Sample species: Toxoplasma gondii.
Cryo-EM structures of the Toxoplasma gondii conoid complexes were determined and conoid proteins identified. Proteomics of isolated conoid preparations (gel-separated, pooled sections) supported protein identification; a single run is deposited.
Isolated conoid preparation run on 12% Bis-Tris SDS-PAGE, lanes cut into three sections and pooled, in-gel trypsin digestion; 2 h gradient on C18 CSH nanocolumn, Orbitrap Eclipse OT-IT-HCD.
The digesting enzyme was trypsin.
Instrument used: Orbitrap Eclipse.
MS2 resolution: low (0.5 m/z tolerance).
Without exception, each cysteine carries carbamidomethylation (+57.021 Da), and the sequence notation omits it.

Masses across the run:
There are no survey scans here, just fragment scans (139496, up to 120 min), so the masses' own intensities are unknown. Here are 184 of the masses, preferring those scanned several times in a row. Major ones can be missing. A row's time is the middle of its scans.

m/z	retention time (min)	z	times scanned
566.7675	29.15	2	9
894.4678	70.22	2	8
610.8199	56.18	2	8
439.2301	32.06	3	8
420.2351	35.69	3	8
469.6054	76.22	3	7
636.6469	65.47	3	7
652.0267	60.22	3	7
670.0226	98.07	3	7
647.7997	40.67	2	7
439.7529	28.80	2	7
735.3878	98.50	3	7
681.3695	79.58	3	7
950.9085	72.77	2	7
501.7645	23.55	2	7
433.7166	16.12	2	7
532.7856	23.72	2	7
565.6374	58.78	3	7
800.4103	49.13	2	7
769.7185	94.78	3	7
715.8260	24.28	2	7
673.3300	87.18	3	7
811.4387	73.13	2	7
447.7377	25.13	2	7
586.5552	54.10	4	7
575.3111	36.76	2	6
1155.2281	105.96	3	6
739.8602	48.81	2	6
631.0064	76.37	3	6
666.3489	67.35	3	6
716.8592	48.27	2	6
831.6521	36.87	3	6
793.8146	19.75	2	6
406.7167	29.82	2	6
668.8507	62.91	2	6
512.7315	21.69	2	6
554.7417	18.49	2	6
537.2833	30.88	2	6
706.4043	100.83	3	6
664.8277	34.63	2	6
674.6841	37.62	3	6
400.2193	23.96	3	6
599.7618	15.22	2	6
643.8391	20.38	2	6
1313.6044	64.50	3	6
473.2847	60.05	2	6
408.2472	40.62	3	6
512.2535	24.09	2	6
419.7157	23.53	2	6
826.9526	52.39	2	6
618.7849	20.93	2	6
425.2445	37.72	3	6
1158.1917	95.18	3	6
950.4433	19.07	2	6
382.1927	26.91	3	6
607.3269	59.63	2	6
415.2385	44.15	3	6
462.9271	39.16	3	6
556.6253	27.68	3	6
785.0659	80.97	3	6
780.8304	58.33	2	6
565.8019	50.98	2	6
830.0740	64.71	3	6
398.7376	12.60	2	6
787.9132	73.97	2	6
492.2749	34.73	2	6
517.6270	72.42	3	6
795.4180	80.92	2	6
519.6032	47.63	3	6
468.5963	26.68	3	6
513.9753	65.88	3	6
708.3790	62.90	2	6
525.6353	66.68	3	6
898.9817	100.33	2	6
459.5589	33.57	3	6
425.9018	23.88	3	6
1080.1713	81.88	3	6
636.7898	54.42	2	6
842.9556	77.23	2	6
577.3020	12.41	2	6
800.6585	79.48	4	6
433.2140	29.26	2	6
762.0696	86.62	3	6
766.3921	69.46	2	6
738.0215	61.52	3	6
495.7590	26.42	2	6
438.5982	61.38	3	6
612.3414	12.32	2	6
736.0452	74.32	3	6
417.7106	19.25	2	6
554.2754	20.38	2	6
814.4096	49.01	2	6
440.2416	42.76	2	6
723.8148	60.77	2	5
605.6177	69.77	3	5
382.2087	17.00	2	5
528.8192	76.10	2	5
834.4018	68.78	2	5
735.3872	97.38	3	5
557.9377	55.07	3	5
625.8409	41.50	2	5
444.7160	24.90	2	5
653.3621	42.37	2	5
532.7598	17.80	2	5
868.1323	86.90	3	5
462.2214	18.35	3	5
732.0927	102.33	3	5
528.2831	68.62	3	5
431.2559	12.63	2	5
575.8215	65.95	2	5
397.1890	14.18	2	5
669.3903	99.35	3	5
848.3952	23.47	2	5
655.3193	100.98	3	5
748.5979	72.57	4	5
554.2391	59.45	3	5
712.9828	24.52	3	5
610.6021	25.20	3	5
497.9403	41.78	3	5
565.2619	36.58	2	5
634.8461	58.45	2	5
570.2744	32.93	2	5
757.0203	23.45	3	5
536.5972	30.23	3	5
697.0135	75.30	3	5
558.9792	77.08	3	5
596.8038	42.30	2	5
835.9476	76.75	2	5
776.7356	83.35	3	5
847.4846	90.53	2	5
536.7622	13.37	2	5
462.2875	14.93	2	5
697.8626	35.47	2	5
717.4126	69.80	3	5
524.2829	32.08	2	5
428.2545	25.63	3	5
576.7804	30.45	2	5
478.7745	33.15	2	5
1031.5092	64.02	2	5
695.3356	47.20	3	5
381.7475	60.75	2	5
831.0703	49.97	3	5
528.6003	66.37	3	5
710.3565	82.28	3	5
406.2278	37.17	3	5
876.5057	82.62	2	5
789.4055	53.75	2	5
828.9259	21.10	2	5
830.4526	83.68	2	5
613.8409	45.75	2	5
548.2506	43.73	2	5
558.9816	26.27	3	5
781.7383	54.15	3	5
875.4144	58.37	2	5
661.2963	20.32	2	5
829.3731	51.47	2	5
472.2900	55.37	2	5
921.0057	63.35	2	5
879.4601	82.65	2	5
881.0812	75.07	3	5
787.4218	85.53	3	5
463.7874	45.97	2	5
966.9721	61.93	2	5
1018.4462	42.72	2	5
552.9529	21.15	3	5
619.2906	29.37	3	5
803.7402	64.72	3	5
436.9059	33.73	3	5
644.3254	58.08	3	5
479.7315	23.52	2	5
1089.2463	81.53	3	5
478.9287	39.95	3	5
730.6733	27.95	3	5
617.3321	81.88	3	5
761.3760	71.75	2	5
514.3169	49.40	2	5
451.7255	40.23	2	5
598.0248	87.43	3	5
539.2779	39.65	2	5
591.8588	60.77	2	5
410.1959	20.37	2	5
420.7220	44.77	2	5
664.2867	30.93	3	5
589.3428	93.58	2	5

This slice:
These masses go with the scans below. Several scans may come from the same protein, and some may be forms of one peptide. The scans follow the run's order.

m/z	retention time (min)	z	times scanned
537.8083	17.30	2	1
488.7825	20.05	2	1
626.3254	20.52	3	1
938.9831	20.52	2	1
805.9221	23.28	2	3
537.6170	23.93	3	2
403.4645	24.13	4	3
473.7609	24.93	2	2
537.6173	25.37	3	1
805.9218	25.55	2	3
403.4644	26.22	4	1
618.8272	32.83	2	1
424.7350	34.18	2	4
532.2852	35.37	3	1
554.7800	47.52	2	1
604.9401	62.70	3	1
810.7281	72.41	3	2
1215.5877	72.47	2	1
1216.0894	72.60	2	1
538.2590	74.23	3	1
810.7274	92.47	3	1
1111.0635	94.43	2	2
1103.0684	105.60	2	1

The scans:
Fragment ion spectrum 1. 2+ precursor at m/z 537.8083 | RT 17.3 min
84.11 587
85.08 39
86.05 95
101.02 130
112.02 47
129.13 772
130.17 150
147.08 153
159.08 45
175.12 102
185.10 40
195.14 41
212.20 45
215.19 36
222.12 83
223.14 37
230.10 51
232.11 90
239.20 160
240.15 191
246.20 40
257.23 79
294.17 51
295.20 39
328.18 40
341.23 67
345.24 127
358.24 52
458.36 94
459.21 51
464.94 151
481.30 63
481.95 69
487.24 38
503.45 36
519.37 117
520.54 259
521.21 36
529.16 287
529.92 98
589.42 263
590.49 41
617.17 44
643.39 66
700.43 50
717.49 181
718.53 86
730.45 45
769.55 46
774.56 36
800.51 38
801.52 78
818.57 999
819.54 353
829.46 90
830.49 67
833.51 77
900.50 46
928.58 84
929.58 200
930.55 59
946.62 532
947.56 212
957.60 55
Candidates, best first:
  KQTQMILGR 99%
Source protein: Myosin-B/C (O00936)
Labelled peaks: 175.12 is y1 | 232.11 is y2 | 345.24 is y3 | 458.36 is y4 | 589.42 is y5 | 717.49 is y6 | 818.57 is y7 | 946.62 is y8 | 257.23 is b2 | 358.24 is b3 | 730.45 is b6 | 900.50 is b8 | 215.19 is y2-NH3 | 328.18 is y3-NH3 | 700.43 is y6-NH3 | 800.51 is y7-H2O | 801.52 is y7-NH3 | 928.58 is y8-H2O | 929.58 is y8-NH3 | 464.94 is y8-H2O 2+ | 239.20 is b2-H2O | 240.15 is b2-NH3 | 341.23 is b3-NH3 | 101.02 is a1 | 529.16 is precursor-H2O 2+ | 86.05 is imm. L/I | 590.49 is y5 13C | 718.53 is y6 13C | 819.54 is y7 13C | 930.55 is y8-NH3 13C | 947.56 is y8 13C

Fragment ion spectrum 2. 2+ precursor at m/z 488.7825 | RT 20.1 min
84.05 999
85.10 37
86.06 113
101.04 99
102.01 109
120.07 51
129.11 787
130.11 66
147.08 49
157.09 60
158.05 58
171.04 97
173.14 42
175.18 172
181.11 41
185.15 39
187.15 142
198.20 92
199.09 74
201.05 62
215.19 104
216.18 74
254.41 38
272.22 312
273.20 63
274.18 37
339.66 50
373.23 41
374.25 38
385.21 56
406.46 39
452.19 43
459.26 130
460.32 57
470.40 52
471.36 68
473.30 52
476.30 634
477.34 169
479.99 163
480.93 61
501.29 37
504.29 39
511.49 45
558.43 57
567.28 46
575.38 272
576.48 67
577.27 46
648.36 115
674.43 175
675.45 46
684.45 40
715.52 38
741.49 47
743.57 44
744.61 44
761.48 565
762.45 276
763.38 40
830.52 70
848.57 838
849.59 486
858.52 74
Candidates, best first:
  KSSVVPFGR 99%
Source protein: Myosin-B/C (O00936)
Labelled peaks: 175.18 is y1 | 476.30 is y4 | 575.38 is y5 | 674.43 is y6 | 761.48 is y7 | 848.57 is y8 | 216.18 is b2 | 501.29 is b5 | 215.19 is y2-NH3 | 459.26 is y4-NH3 | 558.43 is y5-NH3 | 830.52 is y8-H2O | 198.20 is b2-H2O | 385.21 is b4-NH3 | 101.04 is a1 | 479.99 is precursor-H2O 2+ | 120.07 is imm. F | 477.34 is y4 13C | 576.48 is y5 13C | 675.45 is y6 13C | 762.45 is y7 13C | 849.59 is y8 13C

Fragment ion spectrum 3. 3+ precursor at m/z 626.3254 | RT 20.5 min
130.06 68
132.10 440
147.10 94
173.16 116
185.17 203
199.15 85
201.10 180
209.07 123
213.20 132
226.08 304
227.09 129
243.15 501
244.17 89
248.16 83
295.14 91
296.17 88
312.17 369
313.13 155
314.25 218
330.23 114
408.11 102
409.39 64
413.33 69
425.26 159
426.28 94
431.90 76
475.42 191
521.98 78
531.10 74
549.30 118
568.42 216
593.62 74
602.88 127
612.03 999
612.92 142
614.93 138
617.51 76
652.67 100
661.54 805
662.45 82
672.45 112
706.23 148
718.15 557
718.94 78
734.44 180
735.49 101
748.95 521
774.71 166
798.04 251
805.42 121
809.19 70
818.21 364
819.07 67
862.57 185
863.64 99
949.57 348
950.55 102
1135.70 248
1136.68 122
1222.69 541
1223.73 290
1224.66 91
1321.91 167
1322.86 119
Candidates, best first:
  NQSIIVSGESGAGKTEATK 99%
Source protein: Myosin-B/C (O00936)
Labelled peaks: 147.10 is y1 | 248.16 is y2 | 549.30 is y5 | 734.44 is y7 | 805.42 is y8 | 862.57 is y9 | 431.90 is y9 2+ | 949.57 is y10 | 475.42 is y10 2+ | 1135.70 is y12 | 568.42 is y12 2+ | 1222.69 is y13 | 612.03 is y13 2+ | 661.54 is y14 2+ | 718.15 is y15 2+ | 774.71 is y16 2+ | 818.21 is y17 2+ | 243.15 is b2 | 330.23 is b3 | 130.06 is y1-NH3 | 531.10 is y11-H2O 2+ | 602.88 is y13-H2O 2+ | 809.19 is y17-H2O 2+ | 226.08 is b2-NH3 | 312.17 is b3-H2O | 425.26 is b4-H2O | 735.49 is y7 13C | 863.64 is y9 13C | 950.55 is y10 13C | 1136.68 is y12 13C | 1223.73 is y13 13C

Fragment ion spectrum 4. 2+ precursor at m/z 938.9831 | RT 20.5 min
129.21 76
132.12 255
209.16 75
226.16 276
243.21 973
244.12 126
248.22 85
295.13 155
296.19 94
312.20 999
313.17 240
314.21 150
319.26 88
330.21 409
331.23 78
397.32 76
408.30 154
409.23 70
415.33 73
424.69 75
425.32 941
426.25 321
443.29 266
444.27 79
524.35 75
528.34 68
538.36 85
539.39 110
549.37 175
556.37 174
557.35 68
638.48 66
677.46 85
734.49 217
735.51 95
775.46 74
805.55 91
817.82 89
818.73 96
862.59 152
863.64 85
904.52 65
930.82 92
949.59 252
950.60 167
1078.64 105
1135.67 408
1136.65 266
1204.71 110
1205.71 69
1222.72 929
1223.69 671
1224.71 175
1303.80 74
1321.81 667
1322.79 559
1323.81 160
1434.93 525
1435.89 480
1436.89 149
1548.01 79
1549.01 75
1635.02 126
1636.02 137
Same neutral mass as scan 3, in a different charge state and at about the same time. Shared peaks include that scan's y2, y5, y7, y8, y9, y10, y12 and y13.
Candidates, best first:
  NQSIIVSGESGAGKTEATK 99%
Source protein: Myosin-B/C (O00936)
Labelled peaks: 248.22 is y2 | 319.26 is y3 | 549.37 is y5 | 677.46 is y6 | 734.49 is y7 | 805.55 is y8 | 862.59 is y9 | 949.59 is y10 | 1078.64 is y11 | 1135.67 is y12 | 1222.72 is y13 | 1321.81 is y14 | 1434.93 is y15 | 1548.01 is y16 | 1635.02 is y17 | 243.21 is b2 | 330.21 is b3 | 443.29 is b4 | 556.37 is b5 | 129.21 is y1-H2O | 1204.71 is y13-H2O | 1303.80 is y14-H2O | 226.16 is b2-NH3 | 312.20 is b3-H2O | 425.32 is b4-H2O | 538.36 is b5-H2O | 539.39 is b5-NH3 | 638.48 is b6-NH3 | 415.33 is a4 | 528.34 is a5 | 930.82 is precursor-NH3 2+ | 426.25 is b4-H2O 13C | 444.27 is b4 13C | 557.35 is b5 13C | 735.51 is y7 13C | 863.64 is y9 13C | 950.60 is y10 13C | 1136.65 is y12 13C | 1223.69 is y13 13C | 1322.79 is y14 13C | 1435.89 is y15 13C | 1549.01 is y16 13C | 1636.02 is y17 13C

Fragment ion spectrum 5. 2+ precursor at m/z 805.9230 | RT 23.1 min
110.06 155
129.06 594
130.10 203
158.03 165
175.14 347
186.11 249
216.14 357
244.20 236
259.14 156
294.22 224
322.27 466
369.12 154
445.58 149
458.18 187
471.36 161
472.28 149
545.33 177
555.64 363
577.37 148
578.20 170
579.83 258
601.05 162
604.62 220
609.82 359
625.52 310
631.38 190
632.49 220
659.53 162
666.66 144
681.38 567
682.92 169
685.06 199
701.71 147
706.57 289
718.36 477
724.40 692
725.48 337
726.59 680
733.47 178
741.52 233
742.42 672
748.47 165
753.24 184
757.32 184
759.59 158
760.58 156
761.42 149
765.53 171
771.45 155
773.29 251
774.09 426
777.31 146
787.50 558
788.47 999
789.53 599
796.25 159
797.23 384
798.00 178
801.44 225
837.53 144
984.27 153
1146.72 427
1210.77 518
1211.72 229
Candidates, best first:
  NASKPEM[Oxidation]LPPHVFK 99%
Source protein: Myosin-B/C (O00936)
Labelled peaks: 294.22 is y2 | 724.40 is y6 | 837.53 is y7 | 1210.77 is y10 | 186.11 is b2 | 609.82 is b11 2+ | 659.53 is b12 2+ | 129.06 is y1-H2O | 757.32 is b7-NH3 | 158.03 is a2 | 797.23 is precursor-H2O 2+ | 110.06 is imm. H | 725.48 is y6 13C | 1211.72 is y10 13C

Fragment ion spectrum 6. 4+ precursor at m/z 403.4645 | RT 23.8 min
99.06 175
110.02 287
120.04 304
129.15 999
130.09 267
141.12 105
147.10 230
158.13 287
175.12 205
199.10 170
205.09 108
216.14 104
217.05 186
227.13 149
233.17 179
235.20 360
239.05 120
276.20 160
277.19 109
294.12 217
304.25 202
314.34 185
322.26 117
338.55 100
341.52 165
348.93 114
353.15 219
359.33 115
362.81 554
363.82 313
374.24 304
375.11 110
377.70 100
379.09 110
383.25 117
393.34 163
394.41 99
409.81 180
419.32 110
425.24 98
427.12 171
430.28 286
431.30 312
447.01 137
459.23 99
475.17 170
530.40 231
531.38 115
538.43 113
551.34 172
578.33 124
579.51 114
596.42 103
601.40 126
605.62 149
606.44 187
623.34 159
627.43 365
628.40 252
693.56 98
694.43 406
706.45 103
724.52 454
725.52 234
Candidates, best first:
  NASKPEM[Oxidation]LPPHVFK 99%
Source protein: Myosin-B/C (O00936)
Labelled peaks: 147.10 is y1 | 393.34 is y3 | 530.40 is y4 | 724.52 is y6 | 362.81 is y6 2+ | 419.32 is y7 2+ | 129.15 is y1-H2O | 276.20 is y2-H2O | 706.45 is y6-H2O | 383.25 is b4-H2O | 158.13 is a2 | 314.34 is b6 2+ or y5 2+ | 627.43 is y5 or b6 | 120.04 is imm. F | 725.52 is y6 13C

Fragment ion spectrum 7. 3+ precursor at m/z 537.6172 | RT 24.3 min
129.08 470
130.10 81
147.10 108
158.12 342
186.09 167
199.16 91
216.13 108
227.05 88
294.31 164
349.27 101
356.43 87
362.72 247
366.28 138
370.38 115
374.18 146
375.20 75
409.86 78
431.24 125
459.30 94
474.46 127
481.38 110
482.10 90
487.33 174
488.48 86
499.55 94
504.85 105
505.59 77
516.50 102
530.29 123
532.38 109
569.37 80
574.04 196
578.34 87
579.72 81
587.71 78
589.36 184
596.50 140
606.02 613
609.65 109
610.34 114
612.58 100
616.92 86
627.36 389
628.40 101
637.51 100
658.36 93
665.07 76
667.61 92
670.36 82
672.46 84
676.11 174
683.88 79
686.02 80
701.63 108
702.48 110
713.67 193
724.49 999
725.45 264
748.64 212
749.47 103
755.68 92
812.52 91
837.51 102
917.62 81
Same neutral mass as scan 6, at another charge. Shared peaks include scan 6's y1, y4, y6 and y6 2+.
Candidates, best first:
  NASKPEM[Oxidation]LPPHVFK 99%
Source protein: Myosin-B/C (O00936)
Labelled peaks: 147.10 is y1 | 294.31 is y2 | 530.29 is y4 | 724.49 is y6 | 362.72 is y6 2+ | 837.51 is y7 | 606.02 is y10 2+ | 670.36 is y11 2+ | 713.67 is y12 2+ | 186.09 is b2 | 129.08 is y1-H2O | 158.12 is a2 | 627.36 is y5 or b6 | 725.45 is y6 13C

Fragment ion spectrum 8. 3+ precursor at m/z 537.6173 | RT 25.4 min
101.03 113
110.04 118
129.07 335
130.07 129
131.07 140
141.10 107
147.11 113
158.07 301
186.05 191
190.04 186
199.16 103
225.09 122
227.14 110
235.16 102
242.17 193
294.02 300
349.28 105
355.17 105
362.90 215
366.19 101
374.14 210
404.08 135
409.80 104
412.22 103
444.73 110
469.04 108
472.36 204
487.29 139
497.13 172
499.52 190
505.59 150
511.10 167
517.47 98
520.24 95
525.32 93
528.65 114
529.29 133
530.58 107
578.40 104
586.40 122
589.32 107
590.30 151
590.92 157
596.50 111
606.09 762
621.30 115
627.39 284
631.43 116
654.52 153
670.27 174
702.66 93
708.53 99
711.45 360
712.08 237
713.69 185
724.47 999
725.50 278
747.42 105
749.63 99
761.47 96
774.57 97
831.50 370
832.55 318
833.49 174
The same precursor as scan 7. Recurring here: scan 7's b2, y1, y2, y6, y10 2+ and y12 2+.
Candidates, best first:
  NASKPEM[Oxidation]LPPHVFK 99%
Source protein: Myosin-B/C (O00936)
Labelled peaks: 147.11 is y1 | 294.02 is y2 | 724.47 is y6 | 606.09 is y10 2+ | 713.69 is y12 2+ | 186.05 is b2 | 129.07 is y1-H2O | 158.07 is a2 | 627.39 is y5 or b6 | 110.04 is imm. H | 725.50 is y6 13C

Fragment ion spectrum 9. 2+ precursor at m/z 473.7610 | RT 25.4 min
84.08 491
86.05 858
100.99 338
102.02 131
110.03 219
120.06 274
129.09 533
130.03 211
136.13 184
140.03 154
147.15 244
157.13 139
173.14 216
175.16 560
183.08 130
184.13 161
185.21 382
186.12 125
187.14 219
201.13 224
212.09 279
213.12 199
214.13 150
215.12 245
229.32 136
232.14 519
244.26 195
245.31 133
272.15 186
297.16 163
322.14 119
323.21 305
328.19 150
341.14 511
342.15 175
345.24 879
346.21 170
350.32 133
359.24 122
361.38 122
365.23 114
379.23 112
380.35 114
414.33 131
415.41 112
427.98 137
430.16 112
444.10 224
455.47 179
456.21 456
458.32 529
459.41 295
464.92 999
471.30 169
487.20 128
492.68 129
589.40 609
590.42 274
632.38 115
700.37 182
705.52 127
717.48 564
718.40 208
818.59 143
Against scan 1, this peptide measures about 128.09 Da lighter. Recurring here: scan 1's y1, y2, y3, y4, y5, y6 and y7.
Candidates, best first:
  QTQMILGR 99%
Source protein: Myosin-B/C (O00936)
Labelled peaks: 175.16 is y1 | 232.14 is y2 | 345.24 is y3 | 458.32 is y4 | 589.40 is y5 | 717.48 is y6 | 359.24 is y6 2+ | 818.59 is y7 | 157.13 is y1-H2O | 215.12 is y2-NH3 | 328.19 is y3-NH3 | 700.37 is y6-NH3 | 212.09 is b2-H2O | 341.14 is b3-NH3 | 471.30 is b4-H2O | 100.99 is a1 | 464.92 is precursor-H2O 2+ | 86.05 is imm. L/I | 590.42 is y5 13C | 718.40 is y6 13C

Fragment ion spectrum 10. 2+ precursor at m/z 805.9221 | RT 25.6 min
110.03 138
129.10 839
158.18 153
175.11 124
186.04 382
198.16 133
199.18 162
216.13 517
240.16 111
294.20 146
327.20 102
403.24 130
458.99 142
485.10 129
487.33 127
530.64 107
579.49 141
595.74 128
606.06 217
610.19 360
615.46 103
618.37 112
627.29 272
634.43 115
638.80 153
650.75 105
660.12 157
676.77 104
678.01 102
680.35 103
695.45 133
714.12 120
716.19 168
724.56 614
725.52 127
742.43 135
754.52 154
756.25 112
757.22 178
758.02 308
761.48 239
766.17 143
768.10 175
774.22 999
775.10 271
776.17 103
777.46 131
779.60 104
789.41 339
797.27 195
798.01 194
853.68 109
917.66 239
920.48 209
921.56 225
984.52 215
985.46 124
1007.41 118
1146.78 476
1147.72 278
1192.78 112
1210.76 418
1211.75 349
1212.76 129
The same neutral mass as scan 7, in a different charge state. Shared peaks include scan 7's b2, y2, y6 and y10 2+.
Candidates, best first:
  NASKPEM[Oxidation]LPPHVFK 99%
Source protein: Myosin-B/C (O00936)
Labelled peaks: 294.20 is y2 | 724.56 is y6 | 1210.76 is y10 | 606.06 is y10 2+ | 186.04 is b2 | 774.22 is b7 | 129.10 is y1-H2O | 756.25 is b7-H2O | 757.22 is b7-NH3 | 158.18 is a2 | 610.19 is b6-NH3 or b11 2+ | 627.29 is b6 or y5 | 984.52 is y8 or b9 | 110.03 is imm. H | 725.52 is y6 13C | 775.10 is b7 13C | 1211.75 is y10 13C

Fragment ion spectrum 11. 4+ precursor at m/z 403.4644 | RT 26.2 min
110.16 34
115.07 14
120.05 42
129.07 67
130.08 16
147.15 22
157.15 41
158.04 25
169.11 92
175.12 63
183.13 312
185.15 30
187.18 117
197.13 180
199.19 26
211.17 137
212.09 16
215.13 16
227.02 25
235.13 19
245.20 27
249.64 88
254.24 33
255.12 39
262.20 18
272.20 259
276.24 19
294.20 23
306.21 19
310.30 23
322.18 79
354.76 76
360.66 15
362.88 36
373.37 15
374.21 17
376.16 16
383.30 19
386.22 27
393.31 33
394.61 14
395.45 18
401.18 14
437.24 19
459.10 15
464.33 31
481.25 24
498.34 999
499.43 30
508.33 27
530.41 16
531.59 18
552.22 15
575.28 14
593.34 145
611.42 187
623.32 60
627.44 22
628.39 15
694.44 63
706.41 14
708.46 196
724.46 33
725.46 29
Same precursor as scan 6, but 2 min later. Recurring here: scan 6's y1, y3 and y6.
Candidates, best first:
  NASKPEM[Oxidation]LPPHVFK 99%
Source protein: Myosin-B/C (O00936)
Labelled peaks: 147.15 is y1 | 294.20 is y2 | 393.31 is y3 | 197.13 is y3 2+ | 724.46 is y6 | 498.34 is b5 | 249.64 is b5 2+ | 169.11 is b2-NH3 | 255.12 is b3-H2O | 481.25 is b5-NH3 | 245.20 is a3 | 110.16 is imm. H | 120.05 is imm. F | 499.43 is b5 13C

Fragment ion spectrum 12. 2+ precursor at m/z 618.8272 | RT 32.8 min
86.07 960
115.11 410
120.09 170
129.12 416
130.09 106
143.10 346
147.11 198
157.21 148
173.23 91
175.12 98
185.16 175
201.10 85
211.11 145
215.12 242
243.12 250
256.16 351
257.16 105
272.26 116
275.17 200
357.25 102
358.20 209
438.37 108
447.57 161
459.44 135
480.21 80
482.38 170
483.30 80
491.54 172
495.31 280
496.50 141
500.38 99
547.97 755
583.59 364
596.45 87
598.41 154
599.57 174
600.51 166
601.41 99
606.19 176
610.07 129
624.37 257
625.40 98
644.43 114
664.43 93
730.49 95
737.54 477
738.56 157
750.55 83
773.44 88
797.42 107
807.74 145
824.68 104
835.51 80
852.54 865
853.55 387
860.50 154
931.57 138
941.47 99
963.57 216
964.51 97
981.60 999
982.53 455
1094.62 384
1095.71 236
Candidates, best first:
  AALEDLEGYKK 99%
Source protein: Myosin-B/C (O00936)
Labelled peaks: 147.11 is y1 | 275.17 is y2 | 438.37 is y3 | 495.31 is y4 | 624.37 is y5 | 737.54 is y6 | 852.54 is y7 | 981.60 is y8 | 491.54 is y8 2+ | 1094.62 is y9 | 547.97 is y9 2+ | 583.59 is y10 2+ | 143.10 is b2 | 256.16 is b3 | 500.38 is b5 | 129.12 is y1-H2O | 115.11 is a2 | 357.25 is a4 | 610.07 is precursor-H2O 2+ | 86.07 is imm. L/I | 625.40 is y5 13C | 738.56 is y6 13C | 853.55 is y7 13C | 982.53 is y8 13C | 1095.71 is y9 13C

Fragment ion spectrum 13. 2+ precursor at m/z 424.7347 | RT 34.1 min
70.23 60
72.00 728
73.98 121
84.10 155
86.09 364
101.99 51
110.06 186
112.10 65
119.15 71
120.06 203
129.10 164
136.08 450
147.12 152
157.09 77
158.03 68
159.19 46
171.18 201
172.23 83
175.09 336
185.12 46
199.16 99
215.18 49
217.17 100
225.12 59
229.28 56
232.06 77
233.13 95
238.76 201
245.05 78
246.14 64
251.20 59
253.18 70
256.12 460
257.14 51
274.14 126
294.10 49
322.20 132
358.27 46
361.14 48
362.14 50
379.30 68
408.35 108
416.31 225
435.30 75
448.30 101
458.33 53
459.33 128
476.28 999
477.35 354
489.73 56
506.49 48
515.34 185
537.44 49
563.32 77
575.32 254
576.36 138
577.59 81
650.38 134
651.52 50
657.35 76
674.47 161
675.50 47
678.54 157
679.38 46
Compared with scan 2, the neutral mass is about 128.10 Da lighter. Shared peaks include scan 2's y4, y5 and y6.
Candidates, best first:
  SSVVPFGR 99%
Source protein: Myosin-B/C (O00936)
Labelled peaks: 232.06 is y2 | 379.30 is y3 | 476.28 is y4 | 238.76 is y4 2+ | 575.32 is y5 | 674.47 is y6 | 274.14 is b3 | 215.18 is y2-NH3 | 361.14 is y3-H2O | 362.14 is y3-NH3 | 256.12 is b3-H2O | 147.12 is a2 | 175.09 is y1 or b2 | 72.00 is imm. V | 120.06 is imm. F | 477.35 is y4 13C | 675.50 is y6 13C

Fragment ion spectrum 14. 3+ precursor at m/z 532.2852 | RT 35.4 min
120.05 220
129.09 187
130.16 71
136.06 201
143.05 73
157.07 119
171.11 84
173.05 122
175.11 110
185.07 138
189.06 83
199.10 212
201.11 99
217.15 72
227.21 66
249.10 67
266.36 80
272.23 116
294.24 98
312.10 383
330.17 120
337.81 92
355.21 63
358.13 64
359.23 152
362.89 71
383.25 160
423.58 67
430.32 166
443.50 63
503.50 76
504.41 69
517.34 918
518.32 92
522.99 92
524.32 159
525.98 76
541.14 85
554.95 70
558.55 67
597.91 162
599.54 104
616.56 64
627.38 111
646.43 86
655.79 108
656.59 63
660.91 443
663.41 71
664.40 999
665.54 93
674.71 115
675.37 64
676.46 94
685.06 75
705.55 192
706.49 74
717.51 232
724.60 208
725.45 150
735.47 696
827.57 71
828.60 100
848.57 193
Relative to scan 10, this peptide measures about 16.00 Da lighter. The peaks in common include that scan's y2 and y6. Shifted by that mass, divided by the ion's charge: scan 10's y10 2+ to 597.91.
Candidates, best first:
  NASKPEMLPPHVFK 90%
Source protein: Myosin-B/C (O00936)
Labelled peaks: 294.24 is y2 | 724.60 is y6 | 362.89 is y6 2+ | 597.91 is y10 2+ | 705.55 is y12 2+ | 201.11 is b4 2+ | 129.09 is y1-H2O | 383.25 is b4-H2O | 524.32 is b10-H2O 2+ | 627.38 is y5 or b6 | 120.05 is imm. F

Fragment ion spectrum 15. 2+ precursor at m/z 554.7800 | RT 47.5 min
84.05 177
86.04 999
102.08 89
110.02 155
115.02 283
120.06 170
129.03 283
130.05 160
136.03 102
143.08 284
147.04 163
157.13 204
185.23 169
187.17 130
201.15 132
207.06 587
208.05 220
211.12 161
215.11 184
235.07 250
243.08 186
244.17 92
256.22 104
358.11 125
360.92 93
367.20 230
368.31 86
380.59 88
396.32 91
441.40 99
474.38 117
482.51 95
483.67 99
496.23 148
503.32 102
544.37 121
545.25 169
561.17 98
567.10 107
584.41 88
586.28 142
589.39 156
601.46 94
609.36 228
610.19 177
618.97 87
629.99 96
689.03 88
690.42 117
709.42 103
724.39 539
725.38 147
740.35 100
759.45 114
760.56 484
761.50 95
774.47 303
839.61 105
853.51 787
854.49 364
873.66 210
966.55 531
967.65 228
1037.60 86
Relative to scan 12, the neutral mass is about 128.09 Da lighter. Recurring here: that scan's b2, b3 and y1. Moved by the same mass: that scan's y5 to 496.23 (y4 here), y6 to 609.36 (y5 here), y7 to 724.39 (y6 here), y8 to 853.51 (y7 here), y9 to 966.55 (y8 here).
Candidates, best first:
  AALEDLEGYK 99%
Source protein: Myosin-B/C (O00936)
Labelled peaks: 147.04 is y1 | 496.23 is y4 | 609.36 is y5 | 724.39 is y6 | 853.51 is y7 | 966.55 is y8 | 1037.60 is y9 | 143.08 is b2 | 256.22 is b3 | 115.02 is a2 | 367.20 is y3 or b4-H2O | 86.04 is imm. L/I | 136.03 is imm. Y | 725.38 is y6 13C | 854.49 is y7 13C | 967.65 is y8 13C

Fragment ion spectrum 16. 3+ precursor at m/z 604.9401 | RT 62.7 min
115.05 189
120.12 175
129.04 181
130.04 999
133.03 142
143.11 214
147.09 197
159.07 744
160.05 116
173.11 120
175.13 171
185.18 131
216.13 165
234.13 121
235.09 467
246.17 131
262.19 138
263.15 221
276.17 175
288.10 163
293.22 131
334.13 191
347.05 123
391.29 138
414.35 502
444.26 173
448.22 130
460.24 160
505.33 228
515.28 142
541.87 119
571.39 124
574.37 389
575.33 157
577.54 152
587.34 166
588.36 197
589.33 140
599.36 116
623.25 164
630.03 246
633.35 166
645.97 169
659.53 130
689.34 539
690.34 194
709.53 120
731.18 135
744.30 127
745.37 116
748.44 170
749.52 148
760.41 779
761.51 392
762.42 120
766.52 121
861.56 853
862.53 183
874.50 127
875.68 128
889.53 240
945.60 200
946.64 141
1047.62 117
Candidates, best first:
  AATNFTCWTADCPAVK 99%
Source protein: Myosin-B/C (O00936)
Labelled peaks: 147.09 is y1 | 246.17 is y2 | 414.35 is y4 | 574.37 is y5 | 689.34 is y6 | 760.41 is y7 | 861.56 is y8 | 1047.62 is y9 | 143.11 is b2 | 505.33 is b5 | 588.36 is b6-H2O | 216.13 is a3 | 120.12 is imm. F | 159.07 is imm. W | 575.33 is y5 13C | 690.34 is y6 13C | 761.51 is y7 13C | 862.53 is y8 13C

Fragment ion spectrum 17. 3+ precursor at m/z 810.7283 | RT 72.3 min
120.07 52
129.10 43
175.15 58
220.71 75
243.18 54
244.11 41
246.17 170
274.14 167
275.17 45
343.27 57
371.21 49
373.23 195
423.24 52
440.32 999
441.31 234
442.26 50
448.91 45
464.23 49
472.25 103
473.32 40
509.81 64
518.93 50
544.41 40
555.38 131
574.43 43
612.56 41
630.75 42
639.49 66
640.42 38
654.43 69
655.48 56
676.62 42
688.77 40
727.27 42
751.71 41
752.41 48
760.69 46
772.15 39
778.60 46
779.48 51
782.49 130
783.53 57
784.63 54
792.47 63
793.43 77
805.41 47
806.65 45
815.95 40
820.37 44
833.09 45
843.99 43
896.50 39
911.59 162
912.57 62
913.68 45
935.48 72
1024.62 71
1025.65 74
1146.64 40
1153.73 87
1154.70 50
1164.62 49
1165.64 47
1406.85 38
Candidates, best first:
  CIVVGGSM[Oxidation]DTQLELEQVDPPAR 99%
Source protein: Myosin-B/C (O00936)
Labelled peaks: 175.15 is y1 | 343.27 is y3 | 440.32 is y4 | 220.71 is y4 2+ | 555.38 is y5 | 654.43 is y6 | 782.49 is y7 | 911.59 is y8 | 1024.62 is y9 | 1153.73 is y10 | 274.14 is b2 | 373.23 is b3 | 472.25 is b4 | 820.37 is b8 | 935.48 is b9 | 1164.62 is b11 | 639.49 is b12 2+ | 815.95 is b15-H2O 2+ | 792.47 is a8 | 246.17 is y2 or a2 | 441.31 is y4 13C | 473.32 is b4 13C | 783.53 is y7 13C | 912.57 is y8 13C | 1154.70 is y10 13C

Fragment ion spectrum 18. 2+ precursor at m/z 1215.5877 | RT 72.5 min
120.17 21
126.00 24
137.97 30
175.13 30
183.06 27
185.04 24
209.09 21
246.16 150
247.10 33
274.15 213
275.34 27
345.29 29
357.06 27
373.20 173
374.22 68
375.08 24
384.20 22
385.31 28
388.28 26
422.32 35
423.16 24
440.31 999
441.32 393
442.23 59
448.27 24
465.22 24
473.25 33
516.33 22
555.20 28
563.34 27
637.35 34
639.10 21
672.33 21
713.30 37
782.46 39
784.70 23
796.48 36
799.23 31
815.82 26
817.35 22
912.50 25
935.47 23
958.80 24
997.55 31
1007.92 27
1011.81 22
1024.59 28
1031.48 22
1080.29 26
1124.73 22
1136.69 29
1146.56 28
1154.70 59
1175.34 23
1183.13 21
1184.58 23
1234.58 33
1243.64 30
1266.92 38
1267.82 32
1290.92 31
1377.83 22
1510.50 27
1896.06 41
Same neutral mass as scan 17, in a different charge state and at about the same time. Recurring here: that scan's b2, b3, b9, y1, y4, y5, y7 and y9.
Candidates, best first:
  CIVVGGSM[Oxidation]DTQLELEQVDPPAR 90%
Source protein: Myosin-B/C (O00936)
Labelled peaks: 175.13 is y1 | 440.31 is y4 | 555.20 is y5 | 782.46 is y7 | 1024.59 is y9 | 274.15 is b2 | 373.20 is b3 | 935.47 is b9 | 422.32 is y4-H2O | 637.35 is y6-NH3 | 1377.83 is y12-NH3 | 1146.56 is b11-H2O | 345.29 is a3 | 246.16 is y2 or a2 | 441.32 is y4 13C

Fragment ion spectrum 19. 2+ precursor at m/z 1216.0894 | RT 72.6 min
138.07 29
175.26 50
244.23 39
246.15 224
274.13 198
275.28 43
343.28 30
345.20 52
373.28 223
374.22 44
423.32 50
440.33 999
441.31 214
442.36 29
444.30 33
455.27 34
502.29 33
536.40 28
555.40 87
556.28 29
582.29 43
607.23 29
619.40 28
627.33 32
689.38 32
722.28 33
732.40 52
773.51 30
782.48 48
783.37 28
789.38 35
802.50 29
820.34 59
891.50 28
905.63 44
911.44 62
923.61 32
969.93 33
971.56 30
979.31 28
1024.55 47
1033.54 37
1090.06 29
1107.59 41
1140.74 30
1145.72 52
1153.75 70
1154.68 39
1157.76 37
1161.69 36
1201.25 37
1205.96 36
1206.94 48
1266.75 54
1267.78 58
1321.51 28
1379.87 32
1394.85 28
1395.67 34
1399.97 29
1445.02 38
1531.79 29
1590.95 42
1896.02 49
Candidates, best first:
  CIVVGGSM[Oxidation]DTQLELEQVDPPAR selected as M+1 99%
Source protein: Myosin-B/C (O00936)
Labelled peaks: 175.26 is y1 | 343.28 is y3 | 440.33 is y4 | 555.40 is y5 | 782.48 is y7 | 911.44 is y8 | 1024.55 is y9 | 1153.75 is y10 | 1266.75 is y11 | 1394.85 is y12 | 274.13 is b2 | 373.28 is b3 | 820.34 is b8 | 423.32 is y4-NH3 | 802.50 is b8-H2O | 345.20 is a3 | 444.30 is a4 | 246.15 is y2 or a2 | 374.22 is b3 13C | 441.31 is y4 13C | 556.28 is y5 13C | 783.37 is y7 13C | 1154.68 is y10 13C

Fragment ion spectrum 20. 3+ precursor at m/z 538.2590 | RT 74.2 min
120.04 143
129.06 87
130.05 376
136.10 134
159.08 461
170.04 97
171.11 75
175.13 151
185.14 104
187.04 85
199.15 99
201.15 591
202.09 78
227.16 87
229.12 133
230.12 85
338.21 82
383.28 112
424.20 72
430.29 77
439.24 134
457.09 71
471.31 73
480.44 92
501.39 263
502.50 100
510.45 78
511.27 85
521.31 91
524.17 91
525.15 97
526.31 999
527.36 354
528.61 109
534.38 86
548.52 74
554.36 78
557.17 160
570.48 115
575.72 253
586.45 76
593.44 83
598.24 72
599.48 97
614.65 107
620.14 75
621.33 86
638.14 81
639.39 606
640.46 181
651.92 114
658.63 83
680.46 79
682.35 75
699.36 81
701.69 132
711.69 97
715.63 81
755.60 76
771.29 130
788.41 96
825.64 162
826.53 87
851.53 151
Candidates, best first:
  DLGNTTDAWISTYR 99%
Source protein: Myosin-B/C (O00936)
Labelled peaks: 175.13 is y1 | 338.21 is y2 | 439.24 is y3 | 526.31 is y4 | 639.39 is y5 | 229.12 is b2 | 501.39 is b5 | 788.41 is b8 | 621.33 is y5-H2O | 598.24 is y10-H2O 2+ | 699.36 is b7-H2O | 201.15 is a2 | 136.10 is imm. Y | 159.08 is imm. W | 502.50 is b5 13C | 527.36 is y4 13C | 640.46 is y5 13C

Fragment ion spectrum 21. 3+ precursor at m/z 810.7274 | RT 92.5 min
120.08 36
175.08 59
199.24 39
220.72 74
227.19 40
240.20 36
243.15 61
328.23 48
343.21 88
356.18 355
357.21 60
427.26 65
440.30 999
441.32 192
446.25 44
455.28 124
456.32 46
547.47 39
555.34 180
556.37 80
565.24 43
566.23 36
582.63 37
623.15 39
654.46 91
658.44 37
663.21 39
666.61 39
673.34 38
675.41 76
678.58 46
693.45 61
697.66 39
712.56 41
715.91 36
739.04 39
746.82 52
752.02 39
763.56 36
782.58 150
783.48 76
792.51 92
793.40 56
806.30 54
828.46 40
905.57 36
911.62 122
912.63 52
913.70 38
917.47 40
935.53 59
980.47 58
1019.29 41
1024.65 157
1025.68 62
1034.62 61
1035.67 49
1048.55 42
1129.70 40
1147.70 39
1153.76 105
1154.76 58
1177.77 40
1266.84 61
The same neutral mass as scan 18, in a different charge state, but 20 min later. Recurring here: that scan's b9, y1, y4, y5, y7 and y9.
Candidates, best first:
  CIVVGGSM[Oxidation]DTQLELEQVDPPAR 99%
Source protein: Myosin-B/C (O00936)
Labelled peaks: 175.08 is y1 | 343.21 is y3 | 440.30 is y4 | 555.34 is y5 | 654.46 is y6 | 782.58 is y7 | 911.62 is y8 | 1024.65 is y9 | 1153.76 is y10 | 1266.84 is y11 | 673.34 is b7 | 935.53 is b9 | 356.18 is b3-NH3 | 455.28 is b4-NH3 | 917.47 is b9-H2O | 792.51 is a8 | 357.21 is b3-NH3 13C | 441.32 is y4 13C | 556.37 is y5 13C | 783.48 is y7 13C | 912.63 is y8 13C | 1025.68 is y9 13C | 1154.76 is y10 13C

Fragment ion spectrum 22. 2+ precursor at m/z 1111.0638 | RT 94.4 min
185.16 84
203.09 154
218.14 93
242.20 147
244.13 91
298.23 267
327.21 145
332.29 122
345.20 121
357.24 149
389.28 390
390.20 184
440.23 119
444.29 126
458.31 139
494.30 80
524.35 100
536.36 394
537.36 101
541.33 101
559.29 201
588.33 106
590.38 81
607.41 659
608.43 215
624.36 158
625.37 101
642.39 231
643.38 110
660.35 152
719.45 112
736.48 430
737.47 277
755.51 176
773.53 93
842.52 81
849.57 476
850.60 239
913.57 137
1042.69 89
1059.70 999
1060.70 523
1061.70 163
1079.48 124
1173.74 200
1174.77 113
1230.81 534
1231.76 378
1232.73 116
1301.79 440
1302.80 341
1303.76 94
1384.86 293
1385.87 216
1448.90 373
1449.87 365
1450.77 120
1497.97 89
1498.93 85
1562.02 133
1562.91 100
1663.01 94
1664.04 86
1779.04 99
Candidates, best first:
  TTIQDTIM[Oxidation]AGNPILEAFGNAK 99%
Source protein: Myosin-B/C (O00936)
Labelled peaks: 218.14 is y2 | 332.29 is y3 | 389.28 is y4 | 536.36 is y5 | 607.41 is y6 | 736.48 is y7 | 849.57 is y8 | 1059.70 is y10 | 1173.74 is y11 | 1230.81 is y12 | 1301.79 is y13 | 1448.90 is y14 | 1562.02 is y15 | 1663.01 is y16 | 203.09 is b2 | 444.29 is b4 | 559.29 is b5 | 660.35 is b6 | 773.53 is b7 | 590.38 is y6-NH3 | 719.45 is y7-NH3 | 1042.69 is y10-NH3 | 185.16 is b2-H2O | 298.23 is b3-H2O | 541.33 is b5-H2O | 642.39 is b6-H2O | 755.51 is b7-H2O | 537.36 is y5 13C | 608.43 is y6 13C | 850.60 is y8 13C | 1060.70 is y10 13C | 1174.77 is y11 13C | 1231.76 is y12 13C | 1302.80 is y13 13C | 1449.87 is y14 13C | 1562.91 is y15 13C | 1664.04 is y16 13C

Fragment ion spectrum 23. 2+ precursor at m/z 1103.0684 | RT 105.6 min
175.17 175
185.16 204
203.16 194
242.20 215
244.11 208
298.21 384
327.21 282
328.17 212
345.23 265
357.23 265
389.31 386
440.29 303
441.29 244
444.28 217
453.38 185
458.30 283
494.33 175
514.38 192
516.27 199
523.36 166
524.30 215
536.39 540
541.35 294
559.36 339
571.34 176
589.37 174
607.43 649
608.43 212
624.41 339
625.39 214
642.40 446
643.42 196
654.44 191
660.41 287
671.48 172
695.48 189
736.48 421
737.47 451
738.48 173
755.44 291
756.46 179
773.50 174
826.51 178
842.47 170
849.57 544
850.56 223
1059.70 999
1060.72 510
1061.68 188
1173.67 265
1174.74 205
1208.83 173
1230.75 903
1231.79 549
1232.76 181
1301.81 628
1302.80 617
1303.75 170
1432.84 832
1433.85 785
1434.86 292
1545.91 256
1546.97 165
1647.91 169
Relative to scan 22, the neutral mass is about 15.99 Da lighter. Shared peaks include that scan's y5, y6, y7, y8, y10, y11, y12 and y13. Shifted by that mass: that scan's y14 to 1432.84, y15 to 1545.91.
Candidates, best first:
  TTIQDTIMAGNPILEAFGNAK 99%
Source protein: Myosin-B/C (O00936)
Labelled peaks: 389.31 is y4 | 536.39 is y5 | 607.43 is y6 | 736.48 is y7 | 849.57 is y8 | 1059.70 is y10 | 1173.67 is y11 | 1230.75 is y12 | 1301.81 is y13 | 1432.84 is y14 | 1545.91 is y15 | 203.16 is b2 | 444.28 is b4 | 559.36 is b5 | 660.41 is b6 | 773.50 is b7 | 589.37 is y6-H2O | 185.16 is b2-H2O | 298.21 is b3-H2O | 541.35 is b5-H2O | 642.40 is b6-H2O | 755.44 is b7-H2O | 175.17 is a2 | 608.43 is y6 13C | 850.56 is y8 13C | 1060.72 is y10 13C | 1174.74 is y11 13C | 1231.79 is y12 13C | 1302.80 is y13 13C | 1433.85 is y14 13C | 1546.97 is y15 13C

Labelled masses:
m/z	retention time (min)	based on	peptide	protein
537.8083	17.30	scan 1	KQTQMILGR	Myosin-B/C (O00936)
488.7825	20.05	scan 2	KSSVVPFGR	Myosin-B/C (O00936)
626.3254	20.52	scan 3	NQSIIVSGESGAGKTEATK	Myosin-B/C (O00936)
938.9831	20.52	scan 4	NQSIIVSGESGAGKTEATK	Myosin-B/C (O00936)
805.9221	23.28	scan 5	NASKPEM[Oxidation]LPPHVFK	Myosin-B/C (O00936)
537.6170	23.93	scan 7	NASKPEM[Oxidation]LPPHVFK	Myosin-B/C (O00936)
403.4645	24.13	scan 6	NASKPEM[Oxidation]LPPHVFK	Myosin-B/C (O00936)
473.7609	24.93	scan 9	QTQMILGR	Myosin-B/C (O00936)
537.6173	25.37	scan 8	NASKPEM[Oxidation]LPPHVFK	Myosin-B/C (O00936)
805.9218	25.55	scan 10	NASKPEM[Oxidation]LPPHVFK	Myosin-B/C (O00936)
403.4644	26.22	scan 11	NASKPEM[Oxidation]LPPHVFK	Myosin-B/C (O00936)
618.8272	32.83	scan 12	AALEDLEGYKK	Myosin-B/C (O00936)
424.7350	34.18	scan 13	SSVVPFGR	Myosin-B/C (O00936)
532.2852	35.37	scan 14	NASKPEMLPPHVFK	Myosin-B/C (O00936)
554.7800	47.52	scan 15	AALEDLEGYK	Myosin-B/C (O00936)
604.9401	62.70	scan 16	AATNFTCWTADCPAVK	Myosin-B/C (O00936)
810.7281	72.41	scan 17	CIVVGGSM[Oxidation]DTQLELEQVDPPAR	Myosin-B/C (O00936)
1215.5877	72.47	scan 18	CIVVGGSM[Oxidation]DTQLELEQVDPPAR	Myosin-B/C (O00936)
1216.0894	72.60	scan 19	CIVVGGSM[Oxidation]DTQLELEQVDPPAR selected as M+1	Myosin-B/C (O00936)
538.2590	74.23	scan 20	DLGNTTDAWISTYR	Myosin-B/C (O00936)
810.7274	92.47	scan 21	CIVVGGSM[Oxidation]DTQLELEQVDPPAR	Myosin-B/C (O00936)
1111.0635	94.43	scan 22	TTIQDTIM[Oxidation]AGNPILEAFGNAK	Myosin-B/C (O00936)
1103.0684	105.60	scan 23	TTIQDTIMAGNPILEAFGNAK	Myosin-B/C (O00936)

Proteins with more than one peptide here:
- Scans 1, 2, 3, 4, 5, 6, 7, 8, 9, 10, 11, 12, 13, 14, 15, 16, 17, 18, 19, 20, 21, 22 and 23: 12 peptides of Myosin-B/C (O00936). These scans cover residues 4-12, 27-35, 39-54, 64-85, 150-177, 181-210 and 225-245 of its 1171 residues.